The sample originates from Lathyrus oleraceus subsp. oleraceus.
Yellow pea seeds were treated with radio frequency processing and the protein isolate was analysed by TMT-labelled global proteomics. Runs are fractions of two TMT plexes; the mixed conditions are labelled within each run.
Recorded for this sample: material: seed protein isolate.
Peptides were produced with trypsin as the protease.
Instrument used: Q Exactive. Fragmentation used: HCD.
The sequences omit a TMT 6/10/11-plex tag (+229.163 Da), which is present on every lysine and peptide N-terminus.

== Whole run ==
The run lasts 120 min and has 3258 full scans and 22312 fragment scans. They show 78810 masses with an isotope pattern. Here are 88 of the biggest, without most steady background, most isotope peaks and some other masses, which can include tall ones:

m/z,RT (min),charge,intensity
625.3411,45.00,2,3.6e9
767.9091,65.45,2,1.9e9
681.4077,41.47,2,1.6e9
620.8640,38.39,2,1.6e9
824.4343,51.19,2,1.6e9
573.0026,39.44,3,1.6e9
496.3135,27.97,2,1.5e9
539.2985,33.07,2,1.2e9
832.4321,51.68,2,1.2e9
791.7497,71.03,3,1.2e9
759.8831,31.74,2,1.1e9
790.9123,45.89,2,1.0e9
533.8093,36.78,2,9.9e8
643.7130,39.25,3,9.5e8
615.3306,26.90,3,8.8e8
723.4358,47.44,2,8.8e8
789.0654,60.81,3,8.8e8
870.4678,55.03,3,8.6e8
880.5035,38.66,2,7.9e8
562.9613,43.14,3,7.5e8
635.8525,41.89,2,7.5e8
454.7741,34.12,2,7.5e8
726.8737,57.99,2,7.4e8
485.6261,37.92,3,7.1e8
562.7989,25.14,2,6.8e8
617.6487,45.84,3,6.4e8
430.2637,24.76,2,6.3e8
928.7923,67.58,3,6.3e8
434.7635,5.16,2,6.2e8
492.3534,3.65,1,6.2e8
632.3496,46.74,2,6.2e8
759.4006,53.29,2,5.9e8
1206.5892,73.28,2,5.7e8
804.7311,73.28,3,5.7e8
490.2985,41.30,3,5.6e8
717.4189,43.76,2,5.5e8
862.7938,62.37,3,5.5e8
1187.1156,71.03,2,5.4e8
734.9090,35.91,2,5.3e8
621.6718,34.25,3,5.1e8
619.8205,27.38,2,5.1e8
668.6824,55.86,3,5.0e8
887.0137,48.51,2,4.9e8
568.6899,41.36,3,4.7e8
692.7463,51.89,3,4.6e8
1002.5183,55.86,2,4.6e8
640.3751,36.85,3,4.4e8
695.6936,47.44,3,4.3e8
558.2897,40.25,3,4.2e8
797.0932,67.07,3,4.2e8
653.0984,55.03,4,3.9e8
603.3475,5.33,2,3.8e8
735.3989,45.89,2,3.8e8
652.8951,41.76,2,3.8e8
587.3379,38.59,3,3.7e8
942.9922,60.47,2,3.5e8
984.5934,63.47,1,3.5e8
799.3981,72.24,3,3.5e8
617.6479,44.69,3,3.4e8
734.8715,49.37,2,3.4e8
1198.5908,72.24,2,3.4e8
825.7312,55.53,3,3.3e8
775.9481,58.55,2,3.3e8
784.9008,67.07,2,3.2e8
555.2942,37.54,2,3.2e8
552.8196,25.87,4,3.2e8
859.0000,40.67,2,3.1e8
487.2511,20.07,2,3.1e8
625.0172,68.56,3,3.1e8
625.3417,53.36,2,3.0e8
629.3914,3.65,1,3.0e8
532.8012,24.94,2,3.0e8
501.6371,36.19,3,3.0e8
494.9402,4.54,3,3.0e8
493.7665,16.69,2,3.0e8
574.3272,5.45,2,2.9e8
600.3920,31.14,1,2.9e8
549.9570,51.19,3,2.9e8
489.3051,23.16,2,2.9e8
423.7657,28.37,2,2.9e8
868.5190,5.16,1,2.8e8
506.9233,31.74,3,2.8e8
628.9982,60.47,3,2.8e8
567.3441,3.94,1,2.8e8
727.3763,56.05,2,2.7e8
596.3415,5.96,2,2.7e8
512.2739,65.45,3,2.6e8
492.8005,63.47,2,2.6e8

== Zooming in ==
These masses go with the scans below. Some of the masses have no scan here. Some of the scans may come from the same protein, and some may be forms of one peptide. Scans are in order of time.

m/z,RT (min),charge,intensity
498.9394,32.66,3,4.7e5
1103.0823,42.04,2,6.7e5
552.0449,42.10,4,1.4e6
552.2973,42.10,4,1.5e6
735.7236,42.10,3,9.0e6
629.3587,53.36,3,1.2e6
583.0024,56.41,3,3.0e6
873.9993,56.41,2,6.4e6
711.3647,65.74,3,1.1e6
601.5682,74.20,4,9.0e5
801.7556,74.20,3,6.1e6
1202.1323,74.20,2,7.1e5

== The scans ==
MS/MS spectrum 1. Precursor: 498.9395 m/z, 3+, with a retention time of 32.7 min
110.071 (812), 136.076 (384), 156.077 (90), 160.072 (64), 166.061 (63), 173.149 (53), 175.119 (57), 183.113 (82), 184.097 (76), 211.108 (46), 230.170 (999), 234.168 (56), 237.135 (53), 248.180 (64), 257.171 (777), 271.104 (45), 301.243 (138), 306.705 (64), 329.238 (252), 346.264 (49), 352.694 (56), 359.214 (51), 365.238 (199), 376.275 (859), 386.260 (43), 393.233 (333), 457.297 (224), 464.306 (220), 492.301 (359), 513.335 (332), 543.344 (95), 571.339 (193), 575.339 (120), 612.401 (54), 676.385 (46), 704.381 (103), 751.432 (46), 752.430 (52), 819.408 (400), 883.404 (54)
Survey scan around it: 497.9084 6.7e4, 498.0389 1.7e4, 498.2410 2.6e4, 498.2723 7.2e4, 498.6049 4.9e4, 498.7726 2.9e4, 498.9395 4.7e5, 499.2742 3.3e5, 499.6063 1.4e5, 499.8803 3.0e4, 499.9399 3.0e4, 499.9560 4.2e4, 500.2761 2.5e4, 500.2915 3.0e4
Fragment assignments:
m/z 376.275: y1
m/z 513.335: y2
m/z 257.171: y2(2+)
m/z 612.401: y3
m/z 306.705: y3(2+)
m/z 393.233: b1
m/z 492.301: b2
m/z 883.404: b5
m/z 575.339: b3-CH4SO
m/z 704.381: b4-CH4SO
m/z 819.408: b5-CH4SO
m/z 365.238: a1
m/z 464.306: a2
m/z 237.135: int. VH
m/z 110.071: immonium H
m/z 136.076: immonium Y
m/z 230.170: cleaved tag
What it could be:
- YVM(+15.99)EDVHK: very strong, 99%

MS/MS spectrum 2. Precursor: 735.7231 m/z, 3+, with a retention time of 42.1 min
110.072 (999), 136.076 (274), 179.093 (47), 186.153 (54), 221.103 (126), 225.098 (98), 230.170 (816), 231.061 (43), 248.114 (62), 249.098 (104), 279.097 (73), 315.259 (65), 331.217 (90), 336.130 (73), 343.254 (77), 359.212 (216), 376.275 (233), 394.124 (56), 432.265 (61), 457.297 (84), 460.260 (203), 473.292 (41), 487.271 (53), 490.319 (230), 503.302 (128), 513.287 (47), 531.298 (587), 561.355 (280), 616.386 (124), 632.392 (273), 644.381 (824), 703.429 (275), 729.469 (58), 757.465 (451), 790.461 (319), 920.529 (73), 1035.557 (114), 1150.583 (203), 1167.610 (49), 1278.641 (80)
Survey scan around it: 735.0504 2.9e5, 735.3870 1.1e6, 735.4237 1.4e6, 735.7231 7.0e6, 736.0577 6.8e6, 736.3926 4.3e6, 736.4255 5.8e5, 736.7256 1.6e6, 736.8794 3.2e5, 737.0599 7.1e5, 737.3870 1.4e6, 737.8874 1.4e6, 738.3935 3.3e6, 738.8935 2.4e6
Fragment assignments:
m/z 376.275: y1
m/z 490.319: y2
m/z 561.355: y3
m/z 632.392: y4
m/z 703.429: y5
m/z 790.461: y6
m/z 359.212: b1
m/z 460.260: b2
m/z 531.298: b3
m/z 644.381: b4
m/z 757.465: b5
m/z 920.529: b6
m/z 1035.557: b7
m/z 1150.583: b8
m/z 1278.641: b9
m/z 473.292: y2-NH3
m/z 513.287: b3-H2O
m/z 331.217: a1
m/z 432.265: a2
m/z 503.302: a3
m/z 616.386: a4
m/z 729.469: a5
m/z 225.098: int. HS
m/z 231.061: int. DD
m/z 279.097: int. YD
m/z 394.124: int. YDD
m/z 110.072: immonium H
m/z 136.076: immonium Y
m/z 230.170: cleaved tag
What it could be:
- ETALLYDDQHSAAANK: very strong, 99%

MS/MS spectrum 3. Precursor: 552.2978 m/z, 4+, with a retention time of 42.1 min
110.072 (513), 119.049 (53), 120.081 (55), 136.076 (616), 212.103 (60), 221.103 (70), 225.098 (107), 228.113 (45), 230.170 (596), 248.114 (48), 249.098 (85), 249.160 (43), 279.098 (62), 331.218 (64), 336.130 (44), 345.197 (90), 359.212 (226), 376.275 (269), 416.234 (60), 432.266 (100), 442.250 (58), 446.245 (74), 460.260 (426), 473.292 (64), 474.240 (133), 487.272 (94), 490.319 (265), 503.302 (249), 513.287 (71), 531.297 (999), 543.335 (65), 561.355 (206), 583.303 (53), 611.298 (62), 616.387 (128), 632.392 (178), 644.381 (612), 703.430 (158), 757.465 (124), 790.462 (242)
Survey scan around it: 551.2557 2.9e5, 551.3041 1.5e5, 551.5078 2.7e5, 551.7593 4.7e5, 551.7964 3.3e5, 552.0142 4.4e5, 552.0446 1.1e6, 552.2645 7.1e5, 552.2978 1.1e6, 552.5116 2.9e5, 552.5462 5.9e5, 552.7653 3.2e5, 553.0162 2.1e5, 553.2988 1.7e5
Fragment assignments:
m/z 376.275: y1
m/z 490.319: y2
m/z 561.355: y3
m/z 632.392: y4
m/z 703.430: y5
m/z 790.462: y6
m/z 359.212: b1
m/z 460.260: b2
m/z 531.297: b3
m/z 644.381: b4
m/z 757.465: b5
m/z 473.292: y2-NH3
m/z 442.250: b2-H2O
m/z 513.287: b3-H2O
m/z 331.218: a1
m/z 432.266: a2
m/z 503.302: a3
m/z 616.387: a4
m/z 225.098: int. HS
m/z 279.098: int. YD
m/z 110.072: immonium H
m/z 136.076: immonium Y
m/z 230.170: cleaved tag
What it could be:
- ETALLYDDQHSAAANK isolated at M+1: very strong, 99%

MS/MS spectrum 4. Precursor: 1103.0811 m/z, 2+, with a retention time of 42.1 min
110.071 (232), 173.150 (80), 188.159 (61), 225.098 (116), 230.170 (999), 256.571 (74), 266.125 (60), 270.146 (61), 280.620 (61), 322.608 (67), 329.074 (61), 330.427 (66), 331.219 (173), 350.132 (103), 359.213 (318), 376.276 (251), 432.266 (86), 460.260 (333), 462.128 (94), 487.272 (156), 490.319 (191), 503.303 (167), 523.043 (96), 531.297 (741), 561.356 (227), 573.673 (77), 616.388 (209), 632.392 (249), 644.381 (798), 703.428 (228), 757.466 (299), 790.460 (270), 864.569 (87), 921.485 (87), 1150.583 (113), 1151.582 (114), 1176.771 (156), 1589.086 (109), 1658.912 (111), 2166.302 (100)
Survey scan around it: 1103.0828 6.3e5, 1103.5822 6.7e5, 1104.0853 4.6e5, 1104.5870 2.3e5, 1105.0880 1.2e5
The same neutral mass as scan 2, at another charge and at about the same time. Shared peaks include scan 2's b5, b8, y1, y2, y3, y4, y5 and y6.
Fragment assignments:
m/z 376.276: y1
m/z 490.319: y2
m/z 561.356: y3
m/z 632.392: y4
m/z 703.428: y5
m/z 790.460: y6
m/z 359.213: b1
m/z 460.260: b2
m/z 531.297: b3
m/z 644.381: b4
m/z 757.466: b5
m/z 1150.583: b8
m/z 331.219: a1
m/z 432.266: a2
m/z 503.303: a3
m/z 616.388: a4
m/z 225.098: int. HS
m/z 266.125: int. QH
m/z 110.071: immonium H
m/z 230.170: cleaved tag
m/z 1151.582: b8 13C
What it could be:
- ETALLYDDQHSAAANK: very strong, 99%

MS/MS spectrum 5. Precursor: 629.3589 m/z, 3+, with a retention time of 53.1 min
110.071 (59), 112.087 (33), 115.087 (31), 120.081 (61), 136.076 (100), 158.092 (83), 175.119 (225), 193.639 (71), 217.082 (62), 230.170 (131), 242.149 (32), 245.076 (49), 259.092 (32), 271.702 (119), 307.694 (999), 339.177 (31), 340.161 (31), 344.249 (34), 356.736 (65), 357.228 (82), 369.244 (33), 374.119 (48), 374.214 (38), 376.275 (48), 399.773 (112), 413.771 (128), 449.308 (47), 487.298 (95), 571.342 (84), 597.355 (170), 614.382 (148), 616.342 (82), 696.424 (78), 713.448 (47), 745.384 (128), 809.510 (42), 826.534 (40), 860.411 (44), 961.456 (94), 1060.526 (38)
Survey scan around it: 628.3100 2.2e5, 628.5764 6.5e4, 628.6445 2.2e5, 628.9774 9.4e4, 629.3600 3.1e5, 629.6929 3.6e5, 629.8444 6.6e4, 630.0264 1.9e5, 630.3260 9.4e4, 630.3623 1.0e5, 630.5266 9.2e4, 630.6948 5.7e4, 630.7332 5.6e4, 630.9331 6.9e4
Fragment assignments:
m/z 175.119: y1
m/z 374.214: y3
m/z 487.298: y4
m/z 616.342: y5
m/z 745.384: y6
m/z 860.411: y7
m/z 961.456: y8
m/z 1060.526: y9
m/z 193.639: b1(2+)
m/z 614.382: b3
m/z 307.694: b3(2+)
m/z 713.448: b4
m/z 357.228: b4(2+)
m/z 826.534: b5
m/z 413.771: b5(2+)
m/z 571.342: b8(2+)
m/z 158.092: y1-NH3
m/z 597.355: b3-NH3
m/z 696.424: b4-NH3
m/z 809.510: b5-NH3
m/z 217.082: int. TD
m/z 242.149: int. LQ
m/z 245.076: int. DE
m/z 259.092: int. EE
m/z 374.119: int. DEE
m/z 112.087: immonium R-NH3
m/z 230.170: cleaved tag
What it could be:
- RIDVLVTDEELQAR: very strong, 99%

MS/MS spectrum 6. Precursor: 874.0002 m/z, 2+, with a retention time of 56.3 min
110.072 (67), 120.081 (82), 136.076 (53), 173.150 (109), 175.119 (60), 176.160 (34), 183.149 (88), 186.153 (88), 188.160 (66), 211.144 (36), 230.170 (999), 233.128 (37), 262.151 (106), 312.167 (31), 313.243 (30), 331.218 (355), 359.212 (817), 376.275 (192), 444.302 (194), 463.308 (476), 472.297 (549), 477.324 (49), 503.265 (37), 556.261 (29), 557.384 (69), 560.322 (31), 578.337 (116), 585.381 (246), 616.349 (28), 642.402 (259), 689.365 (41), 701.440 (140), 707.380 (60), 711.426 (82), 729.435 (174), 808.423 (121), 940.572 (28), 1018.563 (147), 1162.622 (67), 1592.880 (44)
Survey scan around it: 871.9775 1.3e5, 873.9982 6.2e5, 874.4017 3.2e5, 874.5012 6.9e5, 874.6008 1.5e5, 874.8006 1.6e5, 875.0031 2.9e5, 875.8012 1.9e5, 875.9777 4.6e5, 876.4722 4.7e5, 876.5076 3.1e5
Fragment assignments:
m/z 376.275: y1
m/z 463.308: y2
m/z 578.337: y3
m/z 707.380: y4
m/z 808.423: y5
m/z 1018.563: y7
m/z 1162.622: y9
m/z 359.212: b1
m/z 472.297: b2
m/z 585.381: b3
m/z 642.402: b4
m/z 729.435: b5
m/z 560.322: y3-H2O
m/z 689.365: y4-H2O
m/z 711.426: b5-H2O
m/z 331.218: a1
m/z 444.302: a2
m/z 557.384: a3
m/z 701.440: a5
m/z 183.149: int. PI-CO
m/z 211.144: int. PI
m/z 556.261: int. PITED
m/z 230.170: cleaved tag
What it could be:
- ELLGSPITEDSK: very strong, 99%

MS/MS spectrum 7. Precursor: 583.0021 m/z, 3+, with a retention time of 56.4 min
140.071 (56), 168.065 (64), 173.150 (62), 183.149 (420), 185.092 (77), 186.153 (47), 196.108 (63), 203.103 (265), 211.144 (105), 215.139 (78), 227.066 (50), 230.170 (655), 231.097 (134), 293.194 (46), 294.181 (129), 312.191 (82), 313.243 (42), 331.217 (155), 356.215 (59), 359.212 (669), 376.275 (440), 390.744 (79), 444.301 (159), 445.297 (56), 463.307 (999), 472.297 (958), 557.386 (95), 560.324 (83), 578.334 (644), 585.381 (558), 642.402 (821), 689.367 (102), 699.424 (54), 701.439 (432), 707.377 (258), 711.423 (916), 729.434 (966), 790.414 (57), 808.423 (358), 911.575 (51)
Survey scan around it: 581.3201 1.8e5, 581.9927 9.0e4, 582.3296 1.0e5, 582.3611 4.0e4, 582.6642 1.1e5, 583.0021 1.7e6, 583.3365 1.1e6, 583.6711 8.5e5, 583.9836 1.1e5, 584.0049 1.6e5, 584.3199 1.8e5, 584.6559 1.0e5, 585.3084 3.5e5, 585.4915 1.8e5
Same neutral mass as scan 6, in a different charge state and at about the same time. Recurring here: that scan's b3, b4, b5, y1, y2, y3, y4 and y5.
Fragment assignments:
m/z 376.275: y1
m/z 463.307: y2
m/z 578.334: y3
m/z 707.377: y4
m/z 808.423: y5
m/z 359.212: b1
m/z 472.297: b2
m/z 585.381: b3
m/z 642.402: b4
m/z 729.434: b5
m/z 445.297: y2-H2O
m/z 560.324: y3-H2O
m/z 689.367: y4-H2O
m/z 790.414: y5-H2O
m/z 711.423: b5-H2O
m/z 331.217: a1
m/z 444.301: a2
m/z 557.386: a3
m/z 701.439: a5
m/z 183.149: int. PI-CO
m/z 185.092: int. SP
m/z 203.103: int. TE-CO
m/z 211.144: int. PI
m/z 215.139: int. IT
m/z 231.097: int. TE
m/z 294.181: int. PIT-H2O
m/z 312.191: int. PIT
m/z 230.170: cleaved tag
What it could be:
- ELLGSPITEDSK: very strong, 99%

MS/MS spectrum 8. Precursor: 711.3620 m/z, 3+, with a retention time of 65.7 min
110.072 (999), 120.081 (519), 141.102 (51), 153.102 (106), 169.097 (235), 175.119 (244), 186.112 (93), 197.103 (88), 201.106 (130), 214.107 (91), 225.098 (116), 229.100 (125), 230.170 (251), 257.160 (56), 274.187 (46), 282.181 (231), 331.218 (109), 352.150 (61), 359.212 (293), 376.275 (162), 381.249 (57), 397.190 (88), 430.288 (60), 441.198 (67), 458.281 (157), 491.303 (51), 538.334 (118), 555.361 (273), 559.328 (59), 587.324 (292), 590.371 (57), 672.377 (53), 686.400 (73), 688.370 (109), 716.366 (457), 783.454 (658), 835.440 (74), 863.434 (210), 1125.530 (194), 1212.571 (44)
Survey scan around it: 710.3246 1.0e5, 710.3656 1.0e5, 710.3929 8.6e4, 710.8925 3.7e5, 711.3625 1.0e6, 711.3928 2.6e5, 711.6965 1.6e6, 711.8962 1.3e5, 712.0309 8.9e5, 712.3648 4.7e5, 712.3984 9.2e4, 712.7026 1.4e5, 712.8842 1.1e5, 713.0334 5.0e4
Fragment assignments:
m/z 175.119: y1
m/z 274.187: y2
m/z 555.361: y5
m/z 686.400: y6
m/z 783.454: y7
m/z 359.212: b1
m/z 458.281: b2
m/z 587.324: b3
m/z 716.366: b4
m/z 863.434: b5
m/z 1125.530: b7
m/z 1212.571: b8
m/z 257.160: y2-NH3
m/z 538.334: y5-NH3
m/z 331.218: a1
m/z 430.288: a2
m/z 559.328: a3
m/z 688.370: a4
m/z 835.440: a5
m/z 141.102: int. PA-CO
m/z 169.097: int. PA
m/z 197.103: int. SH-CO
m/z 201.106: int. PM-CO
m/z 225.098: int. SH
m/z 229.100: int. PM
m/z 282.181: int. PAI
m/z 381.249: int. PAIV
m/z 397.190: int. PMPA
m/z 110.072: immonium H
m/z 120.081: immonium F
m/z 230.170: cleaved tag
What it could be:
- EVEEFFDSHPMPAIVR: very strong, 99%

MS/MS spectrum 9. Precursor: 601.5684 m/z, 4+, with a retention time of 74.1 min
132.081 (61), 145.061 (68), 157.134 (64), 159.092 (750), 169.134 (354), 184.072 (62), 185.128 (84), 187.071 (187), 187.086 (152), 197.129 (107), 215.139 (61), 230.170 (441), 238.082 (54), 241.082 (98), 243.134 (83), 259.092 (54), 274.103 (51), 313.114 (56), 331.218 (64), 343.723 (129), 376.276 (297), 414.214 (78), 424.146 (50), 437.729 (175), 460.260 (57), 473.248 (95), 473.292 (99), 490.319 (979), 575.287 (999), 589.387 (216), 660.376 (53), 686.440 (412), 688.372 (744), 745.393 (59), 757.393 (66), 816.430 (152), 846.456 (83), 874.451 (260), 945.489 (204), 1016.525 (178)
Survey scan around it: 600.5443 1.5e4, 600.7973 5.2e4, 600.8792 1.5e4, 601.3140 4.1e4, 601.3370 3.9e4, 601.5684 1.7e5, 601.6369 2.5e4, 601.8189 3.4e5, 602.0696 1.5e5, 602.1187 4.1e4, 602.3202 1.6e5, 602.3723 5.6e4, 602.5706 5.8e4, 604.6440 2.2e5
Fragment assignments:
m/z 376.276: y1
m/z 490.319: y2
m/z 589.387: y3
m/z 686.440: y4
m/z 343.723: y4(2+)
m/z 331.218: b1
m/z 460.260: b2
m/z 575.287: b3
m/z 688.372: b4
m/z 874.451: b5
m/z 945.489: b6
m/z 1016.525: b7
m/z 473.292: y2-NH3
m/z 660.376: a4
m/z 846.456: a5
m/z 145.061: int. GS
m/z 157.134: int. AL-CO
m/z 169.134: int. PV-CO
m/z 185.128: int. AL
m/z 187.071: int. EG
m/z 197.129: int. PV
m/z 215.139: int. LE-CO
m/z 241.082: int. EE-H2O
m/z 243.134: int. LE
m/z 259.092: int. EE
m/z 274.103: int. EGS
m/z 159.092: immonium W
m/z 230.170: cleaved tag
What it could be:
- TEDLWAALEEGSGEPVNK: very strong, 99%

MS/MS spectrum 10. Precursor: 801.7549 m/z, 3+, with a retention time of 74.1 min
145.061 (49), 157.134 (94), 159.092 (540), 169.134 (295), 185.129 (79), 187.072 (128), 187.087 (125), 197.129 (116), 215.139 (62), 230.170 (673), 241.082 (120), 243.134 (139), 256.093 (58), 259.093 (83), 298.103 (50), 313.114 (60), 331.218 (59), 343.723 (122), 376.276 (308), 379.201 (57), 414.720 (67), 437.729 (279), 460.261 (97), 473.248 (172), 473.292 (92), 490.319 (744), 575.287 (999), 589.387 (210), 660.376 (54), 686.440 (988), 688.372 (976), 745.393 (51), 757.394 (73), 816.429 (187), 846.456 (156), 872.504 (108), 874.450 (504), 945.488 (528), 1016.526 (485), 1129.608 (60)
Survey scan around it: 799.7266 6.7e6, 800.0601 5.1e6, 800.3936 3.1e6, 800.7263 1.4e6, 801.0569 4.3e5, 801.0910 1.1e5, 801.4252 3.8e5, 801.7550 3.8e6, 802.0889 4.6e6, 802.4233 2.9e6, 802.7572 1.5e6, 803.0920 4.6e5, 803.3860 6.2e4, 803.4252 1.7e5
The same neutral mass as scan 9, in a different charge state and at about the same time. Recurring here: that scan's b5, b6, b7, y1, y2, y3, y4 and y4(2+).
Fragment assignments:
m/z 376.276: y1
m/z 490.319: y2
m/z 589.387: y3
m/z 686.440: y4
m/z 343.723: y4(2+)
m/z 872.504: y6
m/z 331.218: b1
m/z 460.261: b2
m/z 575.287: b3
m/z 688.372: b4
m/z 874.450: b5
m/z 945.488: b6
m/z 1016.526: b7
m/z 1129.608: b8
m/z 473.292: y2-NH3
m/z 660.376: a4
m/z 846.456: a5
m/z 145.061: int. GS
m/z 157.134: int. AL-CO
m/z 169.134: int. PV-CO
m/z 185.129: int. AL
m/z 187.072: int. EG
m/z 197.129: int. PV
m/z 215.139: int. LE-CO
m/z 241.082: int. EE-H2O
m/z 243.134: int. LE
m/z 259.093: int. EE
m/z 159.092: immonium W
m/z 230.170: cleaved tag
What it could be:
- TEDLWAALEEGSGEPVNK: very strong, 99%

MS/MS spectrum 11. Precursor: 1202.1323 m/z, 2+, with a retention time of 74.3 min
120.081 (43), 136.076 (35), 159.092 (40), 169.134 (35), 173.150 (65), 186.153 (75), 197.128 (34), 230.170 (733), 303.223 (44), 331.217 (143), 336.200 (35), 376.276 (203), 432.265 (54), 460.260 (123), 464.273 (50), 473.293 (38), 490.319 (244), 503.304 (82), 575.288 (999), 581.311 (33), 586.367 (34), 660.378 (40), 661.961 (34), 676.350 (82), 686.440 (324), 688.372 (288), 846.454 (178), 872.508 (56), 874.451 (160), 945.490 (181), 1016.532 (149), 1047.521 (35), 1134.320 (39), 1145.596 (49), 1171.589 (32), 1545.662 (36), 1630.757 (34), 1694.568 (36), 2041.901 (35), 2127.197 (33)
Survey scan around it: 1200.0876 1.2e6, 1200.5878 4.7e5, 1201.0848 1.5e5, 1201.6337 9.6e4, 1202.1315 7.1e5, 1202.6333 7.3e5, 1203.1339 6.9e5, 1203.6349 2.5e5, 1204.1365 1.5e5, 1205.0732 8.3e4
Same neutral mass as scan 9, in a different charge state and at about the same time. Recurring here: scan 9's b3, b4, b5, b6, b7, y1, y2 and y4.
Fragment assignments:
m/z 376.276: y1
m/z 490.319: y2
m/z 686.440: y4
m/z 872.508: y6
m/z 1145.596: y9
m/z 331.217: b1
m/z 460.260: b2
m/z 575.288: b3
m/z 688.372: b4
m/z 874.451: b5
m/z 945.490: b6
m/z 1016.532: b7
m/z 473.293: y2-NH3
m/z 303.223: a1
m/z 432.265: a2
m/z 660.378: a4
m/z 846.454: a5
m/z 169.134: int. PV-CO
m/z 197.128: int. PV
m/z 159.092: immonium W
m/z 230.170: cleaved tag
What it could be:
- TEDLWAALEEGSGEPVNK: very strong, 99%

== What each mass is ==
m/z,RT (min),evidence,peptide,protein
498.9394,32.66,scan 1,YVM(+15.99)EDVHK,dihydroxy-acid dehydratase (A0A9D5BNY2)
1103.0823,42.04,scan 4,ETALLYDDQHSAAANK,Aminopeptidase (A0A9D4WJM1)
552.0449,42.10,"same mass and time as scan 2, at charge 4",ETALLYDDQHSAAANK,Aminopeptidase (A0A9D4WJM1)
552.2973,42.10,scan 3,ETALLYDDQHSAAANK isolated at M+1,Aminopeptidase (A0A9D4WJM1)
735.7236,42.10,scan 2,ETALLYDDQHSAAANK,Aminopeptidase (A0A9D4WJM1)
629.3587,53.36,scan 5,RIDVLVTDEELQAR,dihydroxy-acid dehydratase (A0A9D5BNY2)
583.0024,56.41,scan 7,ELLGSPITEDSK,Aminopeptidase (A0A9D4WJM1)
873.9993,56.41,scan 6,ELLGSPITEDSK,Aminopeptidase (A0A9D4WJM1)
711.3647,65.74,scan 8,EVEEFFDSHPMPAIVR,Aminopeptidase (A0A9D4WJM1)
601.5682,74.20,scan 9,TEDLWAALEEGSGEPVNK,Aminopeptidase (A0A9D4WJM1)
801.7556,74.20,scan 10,TEDLWAALEEGSGEPVNK,Aminopeptidase (A0A9D4WJM1)
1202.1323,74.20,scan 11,TEDLWAALEEGSGEPVNK,Aminopeptidase (A0A9D4WJM1)

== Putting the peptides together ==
- Scans 1 and 5: 2 peptides of dihydroxy-acid dehydratase (KIW84_014941, A0A9D5BNY2). These scans cover residues 382-389 and 580-593 of its 627 residues.
- Scans 2, 3, 4, 6, 7, 8, 9, 10 and 11: 4 peptides of Aminopeptidase (KIW84_051242, A0A9D4WJM1). These scans cover residues 335-350, 481-498, 569-580 and 874-889 of its 926 residues.